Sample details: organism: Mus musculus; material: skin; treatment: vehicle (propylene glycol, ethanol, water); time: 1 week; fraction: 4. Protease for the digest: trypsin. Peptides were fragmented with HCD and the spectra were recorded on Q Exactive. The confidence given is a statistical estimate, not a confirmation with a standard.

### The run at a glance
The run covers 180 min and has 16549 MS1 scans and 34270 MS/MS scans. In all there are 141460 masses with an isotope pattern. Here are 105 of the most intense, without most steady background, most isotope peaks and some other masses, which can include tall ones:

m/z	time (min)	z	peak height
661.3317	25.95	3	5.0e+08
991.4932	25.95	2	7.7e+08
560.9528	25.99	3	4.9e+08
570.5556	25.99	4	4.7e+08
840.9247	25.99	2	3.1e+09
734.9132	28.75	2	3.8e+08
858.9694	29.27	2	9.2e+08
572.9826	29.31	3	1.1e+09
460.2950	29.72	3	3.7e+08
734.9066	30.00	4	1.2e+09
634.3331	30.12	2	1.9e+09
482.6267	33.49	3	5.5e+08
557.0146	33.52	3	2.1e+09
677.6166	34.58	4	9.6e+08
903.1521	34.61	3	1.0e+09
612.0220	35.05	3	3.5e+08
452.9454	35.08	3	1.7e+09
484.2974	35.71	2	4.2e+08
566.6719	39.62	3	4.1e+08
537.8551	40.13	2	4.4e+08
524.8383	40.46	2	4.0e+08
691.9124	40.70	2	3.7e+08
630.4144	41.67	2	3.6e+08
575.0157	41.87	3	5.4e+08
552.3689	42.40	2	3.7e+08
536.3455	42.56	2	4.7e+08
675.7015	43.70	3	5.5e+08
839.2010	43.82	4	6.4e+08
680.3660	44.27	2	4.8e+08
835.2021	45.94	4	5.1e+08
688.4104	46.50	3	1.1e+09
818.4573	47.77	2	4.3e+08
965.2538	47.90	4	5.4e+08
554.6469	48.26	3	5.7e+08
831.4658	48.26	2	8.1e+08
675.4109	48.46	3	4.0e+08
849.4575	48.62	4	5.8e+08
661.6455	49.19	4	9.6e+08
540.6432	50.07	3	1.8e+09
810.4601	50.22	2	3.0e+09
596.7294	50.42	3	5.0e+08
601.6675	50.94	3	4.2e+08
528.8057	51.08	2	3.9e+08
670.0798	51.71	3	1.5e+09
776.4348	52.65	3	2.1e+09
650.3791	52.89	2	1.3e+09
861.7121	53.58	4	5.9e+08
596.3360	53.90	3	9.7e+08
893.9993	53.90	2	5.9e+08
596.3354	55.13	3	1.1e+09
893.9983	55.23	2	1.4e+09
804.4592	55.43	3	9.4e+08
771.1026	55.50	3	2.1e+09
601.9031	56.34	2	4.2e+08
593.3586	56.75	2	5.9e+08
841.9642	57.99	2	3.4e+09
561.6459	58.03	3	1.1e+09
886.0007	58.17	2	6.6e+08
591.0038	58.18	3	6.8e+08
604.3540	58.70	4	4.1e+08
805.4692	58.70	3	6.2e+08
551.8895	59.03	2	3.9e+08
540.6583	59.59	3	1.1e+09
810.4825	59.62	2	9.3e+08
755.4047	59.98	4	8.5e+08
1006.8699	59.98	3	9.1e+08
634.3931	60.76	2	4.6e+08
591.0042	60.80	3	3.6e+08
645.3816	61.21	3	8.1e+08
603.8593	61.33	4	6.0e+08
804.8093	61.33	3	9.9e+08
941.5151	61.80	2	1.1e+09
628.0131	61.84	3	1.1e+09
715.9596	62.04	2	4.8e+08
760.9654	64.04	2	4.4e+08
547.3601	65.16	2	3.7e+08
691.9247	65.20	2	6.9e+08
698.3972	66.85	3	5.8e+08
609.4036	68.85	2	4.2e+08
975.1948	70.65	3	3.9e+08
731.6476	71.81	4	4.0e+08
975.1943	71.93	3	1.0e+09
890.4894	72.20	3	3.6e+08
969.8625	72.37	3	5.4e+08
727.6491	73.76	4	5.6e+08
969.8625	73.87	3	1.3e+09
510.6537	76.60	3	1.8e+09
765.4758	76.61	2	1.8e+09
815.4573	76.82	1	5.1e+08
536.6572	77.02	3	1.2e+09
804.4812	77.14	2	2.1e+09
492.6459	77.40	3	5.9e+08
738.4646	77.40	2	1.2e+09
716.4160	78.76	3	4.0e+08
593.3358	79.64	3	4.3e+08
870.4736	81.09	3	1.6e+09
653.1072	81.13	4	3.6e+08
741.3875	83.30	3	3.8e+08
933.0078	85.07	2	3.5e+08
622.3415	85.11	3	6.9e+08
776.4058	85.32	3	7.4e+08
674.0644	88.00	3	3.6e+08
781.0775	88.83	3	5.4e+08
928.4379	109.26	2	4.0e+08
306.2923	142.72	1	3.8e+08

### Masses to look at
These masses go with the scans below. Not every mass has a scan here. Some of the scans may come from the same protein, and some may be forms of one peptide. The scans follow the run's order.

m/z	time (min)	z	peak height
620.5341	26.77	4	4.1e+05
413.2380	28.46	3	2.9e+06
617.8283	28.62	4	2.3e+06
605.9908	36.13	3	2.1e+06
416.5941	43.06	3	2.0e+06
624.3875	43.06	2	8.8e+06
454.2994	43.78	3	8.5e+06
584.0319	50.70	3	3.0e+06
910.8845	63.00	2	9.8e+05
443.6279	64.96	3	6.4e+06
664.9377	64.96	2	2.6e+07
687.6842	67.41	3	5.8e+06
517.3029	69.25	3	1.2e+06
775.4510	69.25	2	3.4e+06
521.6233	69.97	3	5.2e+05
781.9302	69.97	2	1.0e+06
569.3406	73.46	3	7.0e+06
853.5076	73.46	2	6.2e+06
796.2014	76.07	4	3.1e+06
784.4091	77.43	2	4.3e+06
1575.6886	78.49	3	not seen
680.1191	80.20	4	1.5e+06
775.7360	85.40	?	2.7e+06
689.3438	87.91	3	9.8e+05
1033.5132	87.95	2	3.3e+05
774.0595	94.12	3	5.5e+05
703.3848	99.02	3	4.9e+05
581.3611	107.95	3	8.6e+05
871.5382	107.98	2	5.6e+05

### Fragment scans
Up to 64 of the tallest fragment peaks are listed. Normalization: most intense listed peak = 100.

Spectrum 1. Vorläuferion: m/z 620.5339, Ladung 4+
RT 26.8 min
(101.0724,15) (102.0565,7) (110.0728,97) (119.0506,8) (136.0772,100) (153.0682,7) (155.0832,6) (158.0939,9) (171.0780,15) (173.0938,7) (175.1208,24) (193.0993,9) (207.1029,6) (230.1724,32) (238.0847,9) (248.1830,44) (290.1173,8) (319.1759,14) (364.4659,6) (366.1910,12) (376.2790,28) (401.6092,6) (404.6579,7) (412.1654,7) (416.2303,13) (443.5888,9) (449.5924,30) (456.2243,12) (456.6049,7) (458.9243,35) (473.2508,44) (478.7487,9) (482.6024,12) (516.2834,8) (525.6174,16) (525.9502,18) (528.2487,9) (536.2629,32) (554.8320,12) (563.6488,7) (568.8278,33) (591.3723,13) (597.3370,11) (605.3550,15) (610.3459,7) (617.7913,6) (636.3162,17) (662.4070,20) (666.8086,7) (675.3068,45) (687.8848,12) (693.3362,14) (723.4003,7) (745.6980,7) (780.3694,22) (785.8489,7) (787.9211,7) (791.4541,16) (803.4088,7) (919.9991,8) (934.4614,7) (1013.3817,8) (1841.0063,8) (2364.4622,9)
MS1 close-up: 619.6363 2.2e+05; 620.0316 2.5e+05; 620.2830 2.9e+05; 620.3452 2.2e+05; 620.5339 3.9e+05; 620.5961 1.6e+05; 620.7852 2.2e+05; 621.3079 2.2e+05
Fragment annotation: y1 175.1208, y3 319.1759, y4 416.2303, y5 473.2508, y6 636.3162, y7 693.3362, y8 780.3694, b5^2 366.1910, b7^2 478.7487, b8^2 536.2629, b9^2 617.7913, b10^2 675.3068, y1-17 158.0939, y5-17 456.2243, int(GP) 155.0832, Imm-Q 101.0724, Imm-H 110.0728, Imm-Y 136.0772, whole tag 230.1724
Top hit: [+229.1629]-HGSYGPQDYDYGQSGYGPSGR at M+2 [weak, 60%]; else [+229.1629]-HGSYGPQDYDYGQ[+0.9840]SGYGPSGR at M+1 [very weak, 30%]
The extra dalton could be deamidation or an isotope peak.
Source protein: Filaggrin-2 (Flg2, Q2VIS4, Mus musculus)

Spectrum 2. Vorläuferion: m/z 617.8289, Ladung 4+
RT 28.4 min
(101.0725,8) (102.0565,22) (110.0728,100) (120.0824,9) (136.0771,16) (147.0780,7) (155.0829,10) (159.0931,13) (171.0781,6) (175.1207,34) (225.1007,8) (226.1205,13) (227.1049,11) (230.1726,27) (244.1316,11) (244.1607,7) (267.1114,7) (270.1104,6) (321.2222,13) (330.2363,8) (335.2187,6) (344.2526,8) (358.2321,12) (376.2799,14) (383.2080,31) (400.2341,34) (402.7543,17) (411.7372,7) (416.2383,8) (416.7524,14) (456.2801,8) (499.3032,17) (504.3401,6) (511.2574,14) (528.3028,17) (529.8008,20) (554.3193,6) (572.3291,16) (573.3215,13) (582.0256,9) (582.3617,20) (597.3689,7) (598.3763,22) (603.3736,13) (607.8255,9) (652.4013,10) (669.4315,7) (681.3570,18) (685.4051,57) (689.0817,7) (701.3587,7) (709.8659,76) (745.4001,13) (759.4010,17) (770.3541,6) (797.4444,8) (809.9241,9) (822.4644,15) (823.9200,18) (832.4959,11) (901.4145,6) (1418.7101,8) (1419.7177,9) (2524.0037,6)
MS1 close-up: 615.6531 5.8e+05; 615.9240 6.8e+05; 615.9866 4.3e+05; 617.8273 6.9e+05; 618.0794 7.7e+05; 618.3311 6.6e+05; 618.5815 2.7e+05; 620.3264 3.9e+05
Fragment annotation: y1 175.1207, y3 400.2341, y4 499.3032, y5 598.3763, y6 685.4051, y7 822.4644, y7^2 411.7372, b4 669.4315, b4^2 335.2187, b5 832.4959, b5^2 416.7524, b7^2 529.8008, b8^2 573.3215, b10^2 681.3570, b11^2 709.8659, b12^2 759.4010, b13^2 823.9200, y3-17 383.2080, b2-17 456.2801, b4-17 652.4013, b9-18^2 607.8255, b11-17^2 701.3587, int(HS) 225.1007, int(PQ) 226.1205, int(PE) 227.1049, int(EH) 267.1114, Imm-Q 101.0725, Imm-E 102.0565, Imm-H 110.0728, Imm-Y 136.0771, whole tag 230.1726
Top hit: [+229.1629]-RSPVYPESSEGVEHSVVPQR [very strong, 99%]
Source protein: a variant or close relative of Filaggrin-2 (Flg2, Q2VIS4, Mus musculus)

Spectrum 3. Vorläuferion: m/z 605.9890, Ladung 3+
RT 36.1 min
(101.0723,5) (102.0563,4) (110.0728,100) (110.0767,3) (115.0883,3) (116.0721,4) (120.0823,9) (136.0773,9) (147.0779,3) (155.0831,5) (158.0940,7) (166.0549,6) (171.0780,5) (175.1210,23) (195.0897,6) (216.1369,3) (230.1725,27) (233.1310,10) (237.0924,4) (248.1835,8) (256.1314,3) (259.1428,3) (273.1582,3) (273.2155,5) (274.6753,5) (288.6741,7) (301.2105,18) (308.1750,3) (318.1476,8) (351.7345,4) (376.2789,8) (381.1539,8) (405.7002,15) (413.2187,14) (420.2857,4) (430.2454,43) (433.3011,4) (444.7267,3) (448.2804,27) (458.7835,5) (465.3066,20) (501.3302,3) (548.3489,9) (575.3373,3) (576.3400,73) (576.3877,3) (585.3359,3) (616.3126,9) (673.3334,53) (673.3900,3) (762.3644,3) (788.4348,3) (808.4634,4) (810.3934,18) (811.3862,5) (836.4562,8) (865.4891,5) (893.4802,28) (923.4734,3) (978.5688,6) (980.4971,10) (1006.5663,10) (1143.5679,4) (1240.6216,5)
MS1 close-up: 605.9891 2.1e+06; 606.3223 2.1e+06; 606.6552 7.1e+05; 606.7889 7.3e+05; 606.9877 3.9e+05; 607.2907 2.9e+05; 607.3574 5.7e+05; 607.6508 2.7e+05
Fragment annotation: y1 175.1210, y4 430.2454, y6 616.3126, y7 673.3334, y8 810.3934, y8^2 405.7002, y9 923.4734, y10 980.4971, y11 1143.5679, y12 1240.6216, b1 301.2105, b2 448.2804, b3 576.3400, b4 673.3900, b5 836.4562, b6 893.4802, b7 1006.5663, y1-17 158.0940, y2-17 259.1428, y4-17 413.2187, a1 273.2155, a2 420.2857, a3 548.3489, a5 808.4634, a6 865.4891, a7 978.5688, int(PG) 155.0831, int(HG) 195.0897, int(PGT) 256.1314, int(GLH) 308.1750, int(PYG) 318.1476, int(HGGE) 381.1539, Imm-Q 101.0723, Imm-E 102.0563, Imm-H 110.0728, Imm-F 120.0823, Imm-Y 136.0773, whole tag 230.1725
Top hit: [+229.1629]-AFQPYGLHGGEPGTR [very strong, 99%]
Source protein: 5-oxoprolinase (Oplah, Q8K010, Mus musculus)

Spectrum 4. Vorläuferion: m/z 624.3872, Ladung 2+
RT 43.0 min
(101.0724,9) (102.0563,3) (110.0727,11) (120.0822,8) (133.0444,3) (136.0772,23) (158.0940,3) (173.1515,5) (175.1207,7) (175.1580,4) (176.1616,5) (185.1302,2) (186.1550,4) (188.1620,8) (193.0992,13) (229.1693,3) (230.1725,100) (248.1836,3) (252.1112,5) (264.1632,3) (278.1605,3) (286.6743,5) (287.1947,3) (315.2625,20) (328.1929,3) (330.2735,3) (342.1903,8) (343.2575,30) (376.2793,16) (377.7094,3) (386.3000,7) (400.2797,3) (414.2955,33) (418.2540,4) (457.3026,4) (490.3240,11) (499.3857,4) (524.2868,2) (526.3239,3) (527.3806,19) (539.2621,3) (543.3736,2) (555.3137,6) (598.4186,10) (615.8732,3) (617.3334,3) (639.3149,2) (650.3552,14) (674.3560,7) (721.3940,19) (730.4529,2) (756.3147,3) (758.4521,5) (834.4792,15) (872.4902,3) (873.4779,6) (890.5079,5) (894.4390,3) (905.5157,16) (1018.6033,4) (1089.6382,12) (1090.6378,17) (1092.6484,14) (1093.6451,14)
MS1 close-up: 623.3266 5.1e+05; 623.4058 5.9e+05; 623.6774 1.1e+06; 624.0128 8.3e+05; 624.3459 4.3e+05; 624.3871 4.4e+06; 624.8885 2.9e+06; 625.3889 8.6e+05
Fragment annotation: y1 376.2793, y2 490.3240, y3 650.3552, y4 721.3940, y5 834.4792, y6 905.5157, b1 343.2575, b2 414.2955, b3 527.3806, b4 598.4186, b5 758.4521, b6 872.4902, a1 315.2625, a2 386.3000, a3 499.3857, a5 730.4529, prec-17^2 615.8732, Imm-C(cam) 133.0444, whole tag 230.1725
Top hit: [+229.1629]-LALAC[+57.0215]NK[+229.1629] [very strong, 99%]
Source protein: Filaggrin-2 (Flg2, Q2VIS4, Mus musculus)

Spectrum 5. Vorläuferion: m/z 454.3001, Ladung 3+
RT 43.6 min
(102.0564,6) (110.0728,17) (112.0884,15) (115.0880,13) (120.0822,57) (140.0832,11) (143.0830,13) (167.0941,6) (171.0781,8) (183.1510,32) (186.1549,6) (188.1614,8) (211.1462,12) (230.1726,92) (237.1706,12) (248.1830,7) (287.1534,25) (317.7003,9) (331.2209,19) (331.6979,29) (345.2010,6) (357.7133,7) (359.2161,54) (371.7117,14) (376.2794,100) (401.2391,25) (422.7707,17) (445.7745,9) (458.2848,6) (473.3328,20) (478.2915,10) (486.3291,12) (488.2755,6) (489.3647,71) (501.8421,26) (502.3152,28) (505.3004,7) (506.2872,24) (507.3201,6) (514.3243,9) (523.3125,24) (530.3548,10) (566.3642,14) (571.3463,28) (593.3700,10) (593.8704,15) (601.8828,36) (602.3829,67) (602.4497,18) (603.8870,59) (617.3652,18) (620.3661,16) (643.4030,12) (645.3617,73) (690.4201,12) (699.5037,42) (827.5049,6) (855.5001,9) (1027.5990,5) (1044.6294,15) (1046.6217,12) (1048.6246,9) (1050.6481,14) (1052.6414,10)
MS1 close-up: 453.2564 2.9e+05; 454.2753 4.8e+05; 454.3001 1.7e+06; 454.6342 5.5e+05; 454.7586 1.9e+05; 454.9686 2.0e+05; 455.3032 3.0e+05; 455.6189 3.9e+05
Fragment annotation: y1 376.2794, y2 489.3647, y3 602.4497, y4 699.5037, y6^2 501.8421, b1 359.2161, b2 506.2872, b3^2 331.6979, b2-18 488.2755, b3-17 645.3617, b4-17^2 371.7117, b5-17 855.5001, a1 331.2209, a2 478.2915, Imm-E 102.0564, Imm-R-17 112.0884, Imm-F 120.0822, whole tag 230.1726
Top hit: [+229.1629]-EFRPILK[+229.1629] [very strong, 99%]
Source protein: Filaggrin-2 (Flg2, Q2VIS4, Mus musculus)

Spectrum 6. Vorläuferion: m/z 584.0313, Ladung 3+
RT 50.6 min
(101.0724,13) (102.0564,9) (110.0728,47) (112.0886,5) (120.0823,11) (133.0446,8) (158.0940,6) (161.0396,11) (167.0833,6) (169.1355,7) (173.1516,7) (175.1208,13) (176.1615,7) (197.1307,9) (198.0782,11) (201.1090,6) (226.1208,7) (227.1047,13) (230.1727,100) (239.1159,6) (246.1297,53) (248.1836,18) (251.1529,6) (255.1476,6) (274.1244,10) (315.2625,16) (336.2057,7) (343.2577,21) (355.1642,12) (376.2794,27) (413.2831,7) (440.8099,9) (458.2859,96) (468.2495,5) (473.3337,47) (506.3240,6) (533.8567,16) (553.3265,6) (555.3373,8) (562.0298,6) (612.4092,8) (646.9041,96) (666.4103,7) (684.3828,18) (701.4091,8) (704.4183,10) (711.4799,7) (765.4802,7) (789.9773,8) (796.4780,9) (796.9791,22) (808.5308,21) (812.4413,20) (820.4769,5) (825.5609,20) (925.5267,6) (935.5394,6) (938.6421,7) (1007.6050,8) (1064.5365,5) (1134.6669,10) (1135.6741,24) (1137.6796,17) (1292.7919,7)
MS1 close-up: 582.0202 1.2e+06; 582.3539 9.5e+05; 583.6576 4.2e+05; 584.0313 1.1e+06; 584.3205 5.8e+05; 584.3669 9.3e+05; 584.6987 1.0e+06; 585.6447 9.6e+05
Fragment annotation: y1 376.2794, y2 473.3337, y5 825.5609, y5^2 413.2831, y6 938.6421, y7^2 533.8567, y9 1292.7919, y9^2 646.9041, y10^2 704.4183, b1 343.2577, b2 458.2859, b3 555.3373, b4 684.3828, b5 812.4413, b6 925.5267, y3-17 612.4092, y4-17 711.4799, y5-17 808.5308, a1 315.2625, int(PV-28) 169.1355, int(PV) 197.1307, int(PE) 227.1047, int(PEQ) 355.1642, int(PEQL) 468.2495, Imm-Q 101.0724, Imm-E 102.0564, Imm-R-17 112.0886, whole tag 230.1727
Top hit: [+229.1629]-LDPEQLPVRPK[+229.1629] [very strong, 99%]
Source protein: CD2-associated protein (Cd2ap, Q9JLQ0, Mus musculus)

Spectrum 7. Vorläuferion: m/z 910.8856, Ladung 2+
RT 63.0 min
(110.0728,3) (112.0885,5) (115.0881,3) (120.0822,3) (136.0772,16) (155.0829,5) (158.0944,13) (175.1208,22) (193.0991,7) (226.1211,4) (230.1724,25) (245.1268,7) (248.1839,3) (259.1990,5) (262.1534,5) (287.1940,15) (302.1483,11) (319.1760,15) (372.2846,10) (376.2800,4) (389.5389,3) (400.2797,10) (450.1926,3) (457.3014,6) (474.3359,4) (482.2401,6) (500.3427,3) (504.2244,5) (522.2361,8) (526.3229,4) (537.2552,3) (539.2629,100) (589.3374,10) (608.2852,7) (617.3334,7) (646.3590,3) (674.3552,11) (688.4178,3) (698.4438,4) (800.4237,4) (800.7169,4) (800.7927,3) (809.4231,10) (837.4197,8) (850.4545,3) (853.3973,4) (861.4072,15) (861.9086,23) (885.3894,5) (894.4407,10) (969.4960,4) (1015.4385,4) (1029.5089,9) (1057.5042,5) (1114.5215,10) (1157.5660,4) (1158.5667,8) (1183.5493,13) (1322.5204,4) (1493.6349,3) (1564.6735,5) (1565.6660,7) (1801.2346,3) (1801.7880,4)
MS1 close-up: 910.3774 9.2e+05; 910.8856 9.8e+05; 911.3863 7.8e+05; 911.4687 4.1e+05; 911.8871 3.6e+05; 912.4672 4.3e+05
Fragment annotation: -
Top hit: none found

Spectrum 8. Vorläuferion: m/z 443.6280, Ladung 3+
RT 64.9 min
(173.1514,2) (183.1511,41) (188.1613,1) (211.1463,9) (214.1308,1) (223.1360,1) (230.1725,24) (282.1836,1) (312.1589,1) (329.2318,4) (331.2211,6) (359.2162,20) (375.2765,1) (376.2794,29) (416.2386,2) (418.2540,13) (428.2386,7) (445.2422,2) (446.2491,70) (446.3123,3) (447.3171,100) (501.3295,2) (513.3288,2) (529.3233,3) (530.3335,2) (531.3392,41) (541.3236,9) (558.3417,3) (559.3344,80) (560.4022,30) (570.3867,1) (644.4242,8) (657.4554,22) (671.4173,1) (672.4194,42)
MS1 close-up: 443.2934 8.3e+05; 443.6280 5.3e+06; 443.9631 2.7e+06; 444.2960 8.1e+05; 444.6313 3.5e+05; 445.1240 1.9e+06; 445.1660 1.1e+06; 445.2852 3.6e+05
Fragment annotation: y1 376.2794, y2 447.3171, y3 560.4022, y4 657.4554, y4^2 329.2318, b1 359.2162, b2 446.2491, b3 559.3344, b4 672.4194, b2-18 428.2386, b3-18 541.3236, a1 331.2211, a2 418.2540, a3 531.3392, a4 644.4242, int(LP-28) 183.1511, int(LP) 211.1463, int(PIA) 282.1836, whole tag 230.1725
Top hit: [+229.1629]-ESLLPIAK[+229.1629] [very strong, 99%]
Source protein: UTP--glucose-1-phosphate uridylyltransferase (Ugp2, Q91ZJ5, Mus musculus)

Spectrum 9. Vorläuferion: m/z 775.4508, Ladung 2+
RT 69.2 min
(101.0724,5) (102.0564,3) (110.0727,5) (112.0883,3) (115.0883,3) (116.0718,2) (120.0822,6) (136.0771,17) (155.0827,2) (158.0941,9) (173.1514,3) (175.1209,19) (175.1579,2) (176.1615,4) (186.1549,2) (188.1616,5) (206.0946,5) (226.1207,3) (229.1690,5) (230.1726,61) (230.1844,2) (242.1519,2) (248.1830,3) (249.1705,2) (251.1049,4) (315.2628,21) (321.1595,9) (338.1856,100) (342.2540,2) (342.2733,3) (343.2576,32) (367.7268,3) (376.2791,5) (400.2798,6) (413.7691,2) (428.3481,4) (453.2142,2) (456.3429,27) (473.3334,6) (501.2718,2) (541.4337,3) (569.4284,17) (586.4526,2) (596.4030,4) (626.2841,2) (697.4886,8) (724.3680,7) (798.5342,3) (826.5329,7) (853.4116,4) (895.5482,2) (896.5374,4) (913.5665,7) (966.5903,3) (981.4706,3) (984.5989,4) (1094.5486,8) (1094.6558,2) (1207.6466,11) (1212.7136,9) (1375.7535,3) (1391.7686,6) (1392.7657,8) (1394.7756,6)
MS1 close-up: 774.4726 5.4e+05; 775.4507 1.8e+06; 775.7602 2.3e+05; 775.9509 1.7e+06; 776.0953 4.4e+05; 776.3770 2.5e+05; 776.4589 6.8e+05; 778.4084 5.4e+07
Fragment annotation: y1 175.1209, y2 338.1856, y3 453.2142, y6 724.3680, y7 853.4116, y8 981.4706, y9 1094.5486, y10 1207.6466, b1 343.2576, b2 456.3429, b3 569.4284, b4 697.4886, b5 826.5329, b6 913.5665, b7 984.5989, b9 1212.7136, y1-17 158.0941, y2-17 321.1595, b6-18 895.5482, b6-17 896.5374, b7-18 966.5903, a1 315.2628, a2 428.3481, a3 541.4337, a5 798.5342, int(IQ) 242.1519, Imm-Q 101.0724, Imm-E 102.0564, Imm-R-17 112.0883, Imm-Y 136.0771, whole tag 230.1726
Top hit: [+229.1629]-IIIQESALDYR [very strong, 99%]
Source protein: Golgi apparatus protein 1 (Glg1, Q61543, Mus musculus)

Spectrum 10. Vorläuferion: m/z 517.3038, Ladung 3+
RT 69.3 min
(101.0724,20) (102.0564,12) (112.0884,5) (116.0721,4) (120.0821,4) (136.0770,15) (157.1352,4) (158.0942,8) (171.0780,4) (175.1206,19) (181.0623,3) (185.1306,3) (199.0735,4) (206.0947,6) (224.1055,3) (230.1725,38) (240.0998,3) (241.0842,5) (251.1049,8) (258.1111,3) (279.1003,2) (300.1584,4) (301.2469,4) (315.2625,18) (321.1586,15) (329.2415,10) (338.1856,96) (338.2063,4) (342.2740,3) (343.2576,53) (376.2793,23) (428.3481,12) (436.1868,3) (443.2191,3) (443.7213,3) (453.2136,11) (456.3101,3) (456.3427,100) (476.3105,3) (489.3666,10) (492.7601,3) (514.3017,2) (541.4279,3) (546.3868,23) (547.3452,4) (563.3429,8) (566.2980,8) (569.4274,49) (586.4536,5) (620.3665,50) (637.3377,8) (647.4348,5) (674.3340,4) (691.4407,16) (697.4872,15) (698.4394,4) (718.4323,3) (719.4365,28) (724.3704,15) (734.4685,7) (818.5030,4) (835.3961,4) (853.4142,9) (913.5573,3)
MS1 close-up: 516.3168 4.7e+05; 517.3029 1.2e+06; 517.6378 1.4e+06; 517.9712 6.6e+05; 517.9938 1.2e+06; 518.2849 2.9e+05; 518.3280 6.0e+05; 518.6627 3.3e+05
The same neutral mass as scan 9, in a different charge state and at about the same time. Recurring here: that scan's b3, b4, b6, y1, y2, y3, y6 and y7.
Fragment annotation: y1 175.1206, y2 338.1856, y3 453.2136, y4 566.2980, y5 637.3377, y6 724.3704, y7 853.4142, b1 343.2576, b2 456.3427, b3 569.4274, b4 697.4872, b6 913.5573, y1-17 158.0942, y2-17 321.1586, y3-17 436.1868, y7-18 835.3961, a1 315.2625, a2 428.3481, a3 541.4279, int(AL-28) 157.1352, int(AL) 185.1306, int(QE-18) 240.0998, int(DY-28) 251.1049, int(QE) 258.1111, int(DY) 279.1003, int(ALD) 300.1584, Imm-Q 101.0724, Imm-E 102.0564, Imm-R-17 112.0884, Imm-Y 136.0770, whole tag 230.1725
Top hit: [+229.1629]-IIIQESALDYR [very strong, 99%]
Source protein: Golgi apparatus protein 1 (Glg1, Q61543, Mus musculus)
Probably mixed in: [+229.1629]-VFSGVVSTGLK[+229.1629] (3+), giving y1 376.2793, b2 476.3105, y2 489.3666, y3 546.3868, b3 563.3429, b4 620.3665, y4 647.4348, b5 719.4365, y5 734.4685, b6 818.5030

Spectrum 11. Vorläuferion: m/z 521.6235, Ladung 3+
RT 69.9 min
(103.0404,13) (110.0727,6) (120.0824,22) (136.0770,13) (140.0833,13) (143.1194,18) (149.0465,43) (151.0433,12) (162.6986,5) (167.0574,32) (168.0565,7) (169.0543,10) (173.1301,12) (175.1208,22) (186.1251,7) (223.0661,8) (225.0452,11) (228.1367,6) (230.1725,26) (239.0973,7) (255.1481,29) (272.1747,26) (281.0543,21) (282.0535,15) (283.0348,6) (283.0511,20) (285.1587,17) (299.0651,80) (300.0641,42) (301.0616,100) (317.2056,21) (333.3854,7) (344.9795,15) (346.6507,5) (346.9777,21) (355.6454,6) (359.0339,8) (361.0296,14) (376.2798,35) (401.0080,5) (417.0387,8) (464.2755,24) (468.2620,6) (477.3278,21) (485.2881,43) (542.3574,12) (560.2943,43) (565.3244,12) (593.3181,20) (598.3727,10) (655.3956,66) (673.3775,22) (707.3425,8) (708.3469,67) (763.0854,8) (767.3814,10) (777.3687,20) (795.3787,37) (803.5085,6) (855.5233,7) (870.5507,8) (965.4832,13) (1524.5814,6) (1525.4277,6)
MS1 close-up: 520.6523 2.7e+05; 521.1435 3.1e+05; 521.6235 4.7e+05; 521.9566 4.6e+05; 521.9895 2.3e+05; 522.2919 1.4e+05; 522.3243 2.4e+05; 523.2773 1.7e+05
Fragment annotation: y1 175.1208, y2 272.1747, y3^2 186.1251, y4 485.2881, y5 598.3727, y6 655.3956, b1 317.2056, b2 464.2755, b3 593.3181, b4 708.3469, b5 795.3787, b7 965.4832, y2-17 255.1481, y4-17 468.2620, b5-18 777.3687, a3 565.3244, a5 767.3814, int(GIN) 285.1587, Imm-F 120.0824, whole tag 230.1725
Top hit: [+229.1629]-SFEN[+0.9840]SLGINVPR [very strong, 99%]
Source protein: UTP--glucose-1-phosphate uridylyltransferase (Ugp2, Q91ZJ5, Mus musculus)

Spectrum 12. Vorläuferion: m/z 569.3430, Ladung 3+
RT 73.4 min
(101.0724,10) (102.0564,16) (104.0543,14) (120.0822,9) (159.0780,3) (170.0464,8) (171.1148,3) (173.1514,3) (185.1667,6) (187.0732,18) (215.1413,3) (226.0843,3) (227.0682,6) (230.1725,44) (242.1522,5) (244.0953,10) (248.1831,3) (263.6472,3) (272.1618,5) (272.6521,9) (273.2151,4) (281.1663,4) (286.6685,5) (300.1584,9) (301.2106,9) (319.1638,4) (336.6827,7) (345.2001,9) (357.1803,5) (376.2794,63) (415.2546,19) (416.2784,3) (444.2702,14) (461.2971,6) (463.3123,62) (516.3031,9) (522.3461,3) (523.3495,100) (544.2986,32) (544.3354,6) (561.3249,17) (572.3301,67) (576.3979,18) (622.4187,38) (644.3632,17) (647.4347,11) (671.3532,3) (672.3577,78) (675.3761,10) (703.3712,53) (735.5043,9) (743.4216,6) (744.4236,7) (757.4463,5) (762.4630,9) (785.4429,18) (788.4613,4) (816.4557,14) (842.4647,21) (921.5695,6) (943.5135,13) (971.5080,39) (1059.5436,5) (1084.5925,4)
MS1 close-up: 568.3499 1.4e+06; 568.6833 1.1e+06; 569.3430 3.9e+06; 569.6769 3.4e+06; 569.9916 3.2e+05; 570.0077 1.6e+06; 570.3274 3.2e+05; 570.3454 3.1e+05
Fragment annotation: y1 376.2794, y2 523.3495, y3 622.4187, y4 735.5043, y6 921.5695, b1 301.2106, b2 415.2546, b3 544.2986, b4 672.3577, b5 785.4429, b6 842.4647, b7 971.5080, b8 1084.5925, a1 273.2151, a3 516.3031, a4 644.3632, a5 757.4463, a7 943.5135, int(GE-28) 159.0780, int(IG) 171.1148, int(GE) 187.0732, int(NE-18) 226.0843, int(QI) 242.1522, int(NE) 244.0953, int(IGE) 300.1584, Imm-Q 101.0724, Imm-E 102.0564, Imm-F 120.0822, whole tag 230.1725
Top hit: [+229.1629]-ANEQIGELVFK[+229.1629] [very strong, 99%]
Source protein: Filaggrin-2 (Flg2, Q2VIS4, Mus musculus)

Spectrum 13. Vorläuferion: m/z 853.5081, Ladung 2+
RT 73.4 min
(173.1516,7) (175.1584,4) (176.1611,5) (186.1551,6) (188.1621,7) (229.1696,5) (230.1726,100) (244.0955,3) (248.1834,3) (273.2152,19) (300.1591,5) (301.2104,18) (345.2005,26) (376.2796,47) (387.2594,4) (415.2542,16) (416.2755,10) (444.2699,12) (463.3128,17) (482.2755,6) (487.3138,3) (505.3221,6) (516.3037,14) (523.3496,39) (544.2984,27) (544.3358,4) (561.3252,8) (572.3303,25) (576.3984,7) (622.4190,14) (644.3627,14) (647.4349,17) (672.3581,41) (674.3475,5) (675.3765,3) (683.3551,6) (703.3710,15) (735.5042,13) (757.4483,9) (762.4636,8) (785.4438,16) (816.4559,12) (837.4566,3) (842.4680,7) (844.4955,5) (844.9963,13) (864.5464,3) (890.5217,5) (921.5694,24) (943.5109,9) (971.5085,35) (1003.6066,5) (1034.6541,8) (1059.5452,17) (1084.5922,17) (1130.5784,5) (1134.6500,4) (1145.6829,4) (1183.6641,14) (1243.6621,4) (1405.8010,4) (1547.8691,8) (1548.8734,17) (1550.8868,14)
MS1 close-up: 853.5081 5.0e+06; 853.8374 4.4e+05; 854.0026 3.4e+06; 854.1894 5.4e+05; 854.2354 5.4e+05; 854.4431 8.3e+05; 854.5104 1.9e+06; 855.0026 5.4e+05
The same neutral mass as scan 12, at another charge and at about the same time. Recurring here: that scan's b6, b7, b8, y1, y2, y3, y4 and y6.
Fragment annotation: y1 376.2796, y2 523.3496, y3 622.4190, y4 735.5042, y5 864.5464, y6 921.5694, y7 1034.6541, y10 1405.8010, b1 301.2104, b2 415.2542, b3 544.2984, b4 672.3581, b5 785.4438, b6 842.4680, b7 971.5085, b8 1084.5922, b9 1183.6641, y8-17 1145.6829, a1 273.2152, a2 387.2594, a3 516.3037, a4 644.3627, a5 757.4483, a7 943.5109, prec-18^2 844.4955, prec-17^2 844.9963, int(NE) 244.0955, int(IGE) 300.1591, whole tag 230.1726
Top hit: [+229.1629]-ANEQIGELVFK[+229.1629] [very strong, 99%]
Source protein: Filaggrin-2 (Flg2, Q2VIS4, Mus musculus)

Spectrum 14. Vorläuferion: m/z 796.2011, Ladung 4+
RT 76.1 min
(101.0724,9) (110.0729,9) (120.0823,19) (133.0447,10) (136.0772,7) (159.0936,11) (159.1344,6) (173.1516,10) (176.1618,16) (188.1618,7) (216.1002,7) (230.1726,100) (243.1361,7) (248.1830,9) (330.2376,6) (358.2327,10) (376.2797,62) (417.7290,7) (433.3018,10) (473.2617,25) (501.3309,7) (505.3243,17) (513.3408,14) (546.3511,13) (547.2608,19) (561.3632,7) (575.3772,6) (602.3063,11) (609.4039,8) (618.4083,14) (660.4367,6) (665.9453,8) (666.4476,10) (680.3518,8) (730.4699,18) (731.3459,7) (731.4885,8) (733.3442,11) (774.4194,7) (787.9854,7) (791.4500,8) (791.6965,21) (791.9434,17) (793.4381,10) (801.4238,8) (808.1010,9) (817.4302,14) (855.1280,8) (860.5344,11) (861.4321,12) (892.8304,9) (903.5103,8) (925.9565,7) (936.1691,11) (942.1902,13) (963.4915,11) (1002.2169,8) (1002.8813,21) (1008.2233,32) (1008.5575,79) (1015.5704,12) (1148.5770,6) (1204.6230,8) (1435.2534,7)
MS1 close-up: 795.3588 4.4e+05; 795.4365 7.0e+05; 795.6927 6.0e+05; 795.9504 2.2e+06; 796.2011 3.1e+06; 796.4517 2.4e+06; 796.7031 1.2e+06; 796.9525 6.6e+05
Fragment annotation: y1 376.2797, y2 505.3243, y3 618.4083, y4 731.4885, y5 860.5344, y6^2 609.4039, y7^2 665.9453, y8^2 730.4699, y9^2 787.9854, y17^3 903.5103, b1 358.2327, b2 473.2617, b3 602.3063, b4 731.3459, b11^2 861.4321, b12^2 925.9565, b14^3 774.4194, b15^3 817.4302, b16^3 855.1280, b17^3 892.8304, a1 330.2376, prec-18^4 791.4500, prec-17^4 791.6965, Imm-Q 101.0724, Imm-C(cam) 133.0447, whole tag 230.1726, y7^2 iso1 666.4476, prec-17^4 iso1 791.9434
Top hit: [+229.1629]-QDEEC[+57.0215]GTLSK[+229.1629]DELK[+229.1629]ELLEK[+229.1629] at M+1 [very strong, 99%]
Source protein: Filaggrin-2 (Flg2, Q2VIS4, Mus musculus)

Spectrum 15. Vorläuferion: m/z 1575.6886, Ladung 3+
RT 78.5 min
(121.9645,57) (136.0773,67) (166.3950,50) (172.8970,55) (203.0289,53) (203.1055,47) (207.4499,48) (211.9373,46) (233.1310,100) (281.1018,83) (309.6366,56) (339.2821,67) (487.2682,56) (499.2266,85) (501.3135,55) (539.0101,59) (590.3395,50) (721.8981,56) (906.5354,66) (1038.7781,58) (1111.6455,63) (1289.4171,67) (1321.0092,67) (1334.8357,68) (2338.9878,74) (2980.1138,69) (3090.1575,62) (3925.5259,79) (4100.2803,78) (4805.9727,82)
Fragment annotation: -
Top hit: no peptide assigned

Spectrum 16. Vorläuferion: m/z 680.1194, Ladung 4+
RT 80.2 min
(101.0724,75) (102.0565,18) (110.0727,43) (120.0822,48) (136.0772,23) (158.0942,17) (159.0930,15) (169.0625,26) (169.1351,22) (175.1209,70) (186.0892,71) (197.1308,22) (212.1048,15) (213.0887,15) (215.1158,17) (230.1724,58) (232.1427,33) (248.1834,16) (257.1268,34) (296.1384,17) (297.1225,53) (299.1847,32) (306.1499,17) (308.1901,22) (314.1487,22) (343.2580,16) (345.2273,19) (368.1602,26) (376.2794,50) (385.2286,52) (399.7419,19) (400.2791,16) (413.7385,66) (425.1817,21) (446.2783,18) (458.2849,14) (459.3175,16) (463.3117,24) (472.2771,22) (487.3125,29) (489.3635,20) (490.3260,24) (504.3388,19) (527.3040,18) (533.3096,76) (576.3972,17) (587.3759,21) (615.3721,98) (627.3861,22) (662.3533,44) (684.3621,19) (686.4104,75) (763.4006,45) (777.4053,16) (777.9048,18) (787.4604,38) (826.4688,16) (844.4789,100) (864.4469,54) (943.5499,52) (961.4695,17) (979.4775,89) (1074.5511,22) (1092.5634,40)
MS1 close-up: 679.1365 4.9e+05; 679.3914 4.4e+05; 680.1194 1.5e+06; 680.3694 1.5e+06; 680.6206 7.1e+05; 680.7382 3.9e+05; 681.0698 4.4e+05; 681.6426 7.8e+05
Fragment annotation: y1 175.1209, y2 232.1427, y3 345.2273, y4 446.2783, y5 533.3096, y6 662.3533, y7 763.4006, y8 864.4469, y9 979.4775, y10 1092.5634, b1 343.2580, b2 400.2791, b3 487.3125, b4 615.3721, b5 686.4104, b6 787.4604, b7 844.4789, b8 943.5499, y1-17 158.0942, y2-17 215.1158, y9-18 961.4695, y10-18 1074.5511, b7-18 826.4688, a3 459.3175, a4 587.3759, int(QG) 186.0892, int(GQA) 257.1268, int(QGQ) 314.1487, Imm-Q 101.0724, Imm-E 102.0565, whole tag 230.1724
Top hit: [+229.1629]-LGSQATGVQGQAGQLLDTTESTLGR [very strong, 99%]
Source protein: Laminin subunit alpha-5 (Lama5, Q61001, Mus musculus)

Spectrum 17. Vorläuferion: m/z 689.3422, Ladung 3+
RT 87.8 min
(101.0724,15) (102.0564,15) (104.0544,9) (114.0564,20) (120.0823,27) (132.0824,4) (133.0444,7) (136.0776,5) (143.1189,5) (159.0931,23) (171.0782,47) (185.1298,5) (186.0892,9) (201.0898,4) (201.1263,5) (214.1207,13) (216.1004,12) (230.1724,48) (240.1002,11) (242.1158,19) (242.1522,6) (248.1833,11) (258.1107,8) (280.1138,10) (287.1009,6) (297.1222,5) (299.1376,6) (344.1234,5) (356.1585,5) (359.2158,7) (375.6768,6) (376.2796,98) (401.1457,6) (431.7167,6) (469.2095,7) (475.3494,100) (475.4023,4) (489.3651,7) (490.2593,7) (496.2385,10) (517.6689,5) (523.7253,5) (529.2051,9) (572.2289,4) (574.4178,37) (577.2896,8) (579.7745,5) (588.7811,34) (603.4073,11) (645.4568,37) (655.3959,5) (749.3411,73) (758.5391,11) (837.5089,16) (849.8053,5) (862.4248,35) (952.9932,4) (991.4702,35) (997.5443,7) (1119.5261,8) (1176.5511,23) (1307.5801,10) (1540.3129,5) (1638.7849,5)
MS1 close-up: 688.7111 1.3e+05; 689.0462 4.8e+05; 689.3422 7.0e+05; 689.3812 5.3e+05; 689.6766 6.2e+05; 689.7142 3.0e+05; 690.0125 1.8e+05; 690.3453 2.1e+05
Fragment annotation: y1 376.2796, y2 475.3494, y3 603.4073, y5 837.5089, y6 997.5443, b1 114.0564, b2 171.0782, b3 242.1158, b4 299.1376, b5 356.1585, a3 214.1207, int(GAG) 186.0892, int(GND) 287.1009, int(GGND) 344.1234, Imm-Q 101.0724, Imm-F 120.0823, Imm-C(cam) 133.0444, Imm-W 159.0931, whole tag 230.1724
Top hit: [+42.0106]-AGAGGGNDIQWC[+57.0215]FSQVK[+229.1629] [very strong, 99%]
Source protein: Serine/threonine-protein phosphatase 2A 55 kDa regulatory subunit B alpha isoform (Ppp2r2a, Q6P1F6, Mus musculus)

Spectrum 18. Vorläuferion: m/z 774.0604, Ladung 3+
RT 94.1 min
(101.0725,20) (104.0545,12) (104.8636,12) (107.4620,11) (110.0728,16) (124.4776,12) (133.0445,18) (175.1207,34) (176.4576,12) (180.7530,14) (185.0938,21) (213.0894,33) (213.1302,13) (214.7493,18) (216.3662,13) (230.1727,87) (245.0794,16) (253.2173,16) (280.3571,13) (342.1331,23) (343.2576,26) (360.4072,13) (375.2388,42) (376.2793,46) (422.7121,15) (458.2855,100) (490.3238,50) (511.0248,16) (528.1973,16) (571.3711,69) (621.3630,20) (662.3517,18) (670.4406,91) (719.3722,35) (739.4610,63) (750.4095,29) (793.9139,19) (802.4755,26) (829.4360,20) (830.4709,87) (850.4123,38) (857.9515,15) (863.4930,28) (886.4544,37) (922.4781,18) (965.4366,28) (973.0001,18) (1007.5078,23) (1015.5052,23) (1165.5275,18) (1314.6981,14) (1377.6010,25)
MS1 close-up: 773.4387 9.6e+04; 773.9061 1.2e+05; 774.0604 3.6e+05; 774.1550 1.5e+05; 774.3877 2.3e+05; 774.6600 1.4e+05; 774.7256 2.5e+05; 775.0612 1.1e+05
Fragment annotation: y1 175.1207, y3 375.2388, y6 662.3517, y7 719.3722, y8 850.4123, y9 965.4366, y11 1165.5275, y13 1377.6010, b1 343.2576, b2 458.2855, b3 571.3711, b4 670.4406, b5 830.4709, a5 802.4755, int(PD-28) 185.0938, int(PD) 213.0894, int(DE) 245.0794, int(PDE) 342.1331, int(PDEAD) 528.1973, Imm-M 104.0545, Imm-C(cam) 133.0445, whole tag 230.1727
Top hit: [+229.1629]-LDIVC[+57.0215]IPDEADMGTADSLR [very strong, 99%]
Source protein: Translation initiation factor eIF2B subunit gamma (Eif2b3, B1AUN2, Mus musculus)

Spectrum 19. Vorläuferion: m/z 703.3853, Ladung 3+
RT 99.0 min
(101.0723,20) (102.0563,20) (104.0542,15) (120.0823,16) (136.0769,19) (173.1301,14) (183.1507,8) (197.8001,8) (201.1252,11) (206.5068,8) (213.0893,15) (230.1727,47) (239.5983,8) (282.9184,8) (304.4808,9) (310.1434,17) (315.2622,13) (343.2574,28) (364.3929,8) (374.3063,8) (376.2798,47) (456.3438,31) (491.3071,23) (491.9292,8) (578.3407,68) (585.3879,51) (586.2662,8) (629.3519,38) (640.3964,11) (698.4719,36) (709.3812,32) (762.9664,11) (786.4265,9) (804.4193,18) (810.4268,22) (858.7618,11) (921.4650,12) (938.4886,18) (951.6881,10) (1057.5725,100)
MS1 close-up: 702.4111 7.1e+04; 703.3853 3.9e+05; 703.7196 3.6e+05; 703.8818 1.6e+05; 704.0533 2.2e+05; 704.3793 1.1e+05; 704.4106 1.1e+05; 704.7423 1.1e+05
Fragment annotation: y1 376.2798, y2 491.3071, y3 578.3407, y4 709.3812, y5 810.4268, y6 938.4886, b1 343.2574, b2 456.3438, b3 585.3879, b4 698.4719, b7 1057.5725, y6-17 921.4650, a1 315.2622, Imm-Q 101.0723, Imm-E 102.0563, Imm-M 104.0542, whole tag 230.1727
Top hit: [+229.1629]-ILELEDDIQTMSDK[+229.1629] [very strong, 99%]
Source protein: Calcium-binding and coiled-coil domain-containing protein 1 (Calcoco1, Q8CGU1, Mus musculus)

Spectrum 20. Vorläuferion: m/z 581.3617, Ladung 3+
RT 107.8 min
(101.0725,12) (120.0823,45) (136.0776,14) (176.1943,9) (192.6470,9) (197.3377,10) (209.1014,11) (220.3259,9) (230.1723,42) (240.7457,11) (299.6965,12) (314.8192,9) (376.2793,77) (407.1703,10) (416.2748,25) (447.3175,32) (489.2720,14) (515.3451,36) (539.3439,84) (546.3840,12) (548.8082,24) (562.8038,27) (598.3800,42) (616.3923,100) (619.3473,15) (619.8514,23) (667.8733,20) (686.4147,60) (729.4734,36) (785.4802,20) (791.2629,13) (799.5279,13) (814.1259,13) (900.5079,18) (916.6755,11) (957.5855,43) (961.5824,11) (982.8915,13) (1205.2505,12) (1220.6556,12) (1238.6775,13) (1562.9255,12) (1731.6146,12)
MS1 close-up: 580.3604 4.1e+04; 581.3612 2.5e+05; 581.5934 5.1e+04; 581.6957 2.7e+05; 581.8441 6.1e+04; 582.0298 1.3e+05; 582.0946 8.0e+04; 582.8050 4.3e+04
Fragment annotation: y1 376.2793, y2 539.3439, y3 686.4147, y4 785.4802, y5 900.5079, b2 416.2748, b3 515.3451, b4 616.3923, b5 729.4734, b7 957.5855, b4-18 598.3800, Imm-F 120.0823, Imm-Y 136.0776, whole tag 230.1723
Top hit: [+229.1629]-SVVTIIDVFYK[+229.1629] [very strong, 99%]
Source protein: Filaggrin-2 (Flg2, Q2VIS4, Mus musculus)

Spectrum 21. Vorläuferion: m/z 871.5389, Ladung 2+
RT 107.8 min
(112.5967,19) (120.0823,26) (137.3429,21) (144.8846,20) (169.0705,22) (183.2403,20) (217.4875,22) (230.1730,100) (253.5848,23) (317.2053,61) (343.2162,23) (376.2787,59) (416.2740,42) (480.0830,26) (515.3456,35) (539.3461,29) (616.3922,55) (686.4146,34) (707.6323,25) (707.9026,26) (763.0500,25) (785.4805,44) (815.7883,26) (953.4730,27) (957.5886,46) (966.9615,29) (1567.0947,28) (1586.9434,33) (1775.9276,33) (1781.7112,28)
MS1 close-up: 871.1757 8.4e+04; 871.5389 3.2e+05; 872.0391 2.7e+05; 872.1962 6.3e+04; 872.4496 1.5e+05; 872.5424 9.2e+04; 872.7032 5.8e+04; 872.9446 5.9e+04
The same neutral mass as scan 20, in a different charge state and at about the same time. The peaks in common include that scan's b2, b3, b4, b7, y1, y2, y3 and y4.
Fragment annotation: y1 376.2787, y2 539.3461, y3 686.4146, y4 785.4805, b1 317.2053, b2 416.2740, b3 515.3456, b4 616.3922, b7 957.5886, Imm-F 120.0823, whole tag 230.1730
Top hit: [+229.1629]-SVVTIIDVFYK[+229.1629] [very strong, 99%]
Source protein: Filaggrin-2 (Flg2, Q2VIS4, Mus musculus)

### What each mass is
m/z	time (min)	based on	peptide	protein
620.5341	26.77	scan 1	[+229.1629]-HGSYGPQDYDYGQSGYGPSGR at M+2 (uncertain)	Flg2
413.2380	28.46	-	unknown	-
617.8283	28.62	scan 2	[+229.1629]-RSPVYPESSEGVEHSVVPQR	a variant or close relative of Flg2
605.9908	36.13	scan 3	[+229.1629]-AFQPYGLHGGEPGTR	Oplah
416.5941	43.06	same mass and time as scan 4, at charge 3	[+229.1629]-LALAC[+57.0215]NK[+229.1629]	Flg2
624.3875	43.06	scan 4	[+229.1629]-LALAC[+57.0215]NK[+229.1629]	Flg2
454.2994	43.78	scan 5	[+229.1629]-EFRPILK[+229.1629]	Flg2
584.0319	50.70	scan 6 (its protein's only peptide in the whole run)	[+229.1629]-LDPEQLPVRPK[+229.1629]	Cd2ap (rests on one peptide)
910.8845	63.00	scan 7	unknown	-
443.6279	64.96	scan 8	[+229.1629]-ESLLPIAK[+229.1629]	Ugp2
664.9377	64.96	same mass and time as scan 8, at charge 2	[+229.1629]-ESLLPIAK[+229.1629]	Ugp2
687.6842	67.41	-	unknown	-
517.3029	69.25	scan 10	[+229.1629]-IIIQESALDYR	Glg1
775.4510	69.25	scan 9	[+229.1629]-IIIQESALDYR	Glg1
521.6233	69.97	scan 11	[+229.1629]-SFEN[+0.9840]SLGINVPR	Ugp2
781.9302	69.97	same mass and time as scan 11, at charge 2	[+229.1629]-SFEN[+0.9840]SLGINVPR	Ugp2
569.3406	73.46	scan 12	[+229.1629]-ANEQIGELVFK[+229.1629]	Flg2
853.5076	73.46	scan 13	[+229.1629]-ANEQIGELVFK[+229.1629]	Flg2
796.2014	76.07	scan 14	[+229.1629]-QDEEC[+57.0215]GTLSK[+229.1629]DELK[+229.1629]ELLEK[+229.1629] at M+1	Flg2
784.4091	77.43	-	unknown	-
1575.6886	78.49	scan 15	unknown	-
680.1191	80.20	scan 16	[+229.1629]-LGSQATGVQGQAGQLLDTTESTLGR	Lama5
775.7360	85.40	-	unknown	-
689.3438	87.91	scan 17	[+42.0106]-AGAGGGNDIQWC[+57.0215]FSQVK[+229.1629]	Ppp2r2a
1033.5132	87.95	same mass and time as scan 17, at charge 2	[+42.0106]-AGAGGGNDIQWC[+57.0215]FSQVK[+229.1629]	Ppp2r2a
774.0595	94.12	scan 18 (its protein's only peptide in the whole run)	[+229.1629]-LDIVC[+57.0215]IPDEADMGTADSLR	Eif2b3 (rests on one peptide)
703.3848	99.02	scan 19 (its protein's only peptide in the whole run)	[+229.1629]-ILELEDDIQTMSDK[+229.1629]	Calcoco1 (rests on one peptide)
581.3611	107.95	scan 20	[+229.1629]-SVVTIIDVFYK[+229.1629]	Flg2
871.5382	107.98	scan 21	[+229.1629]-SVVTIIDVFYK[+229.1629]	Flg2

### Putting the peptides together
- Scans 1, 2, 4, 5, 12, 13, 14, 20 and 21: 7 peptides of Filaggrin-2 (Flg2, Q2VIS4, Mus musculus) or of its close relatives.
- Scans 8 and 11: 2 peptides of UTP--glucose-1-phosphate uridylyltransferase (Ugp2, Q91ZJ5, Mus musculus). These scans cover residues 199-206 and 378-389 of its 508 residues.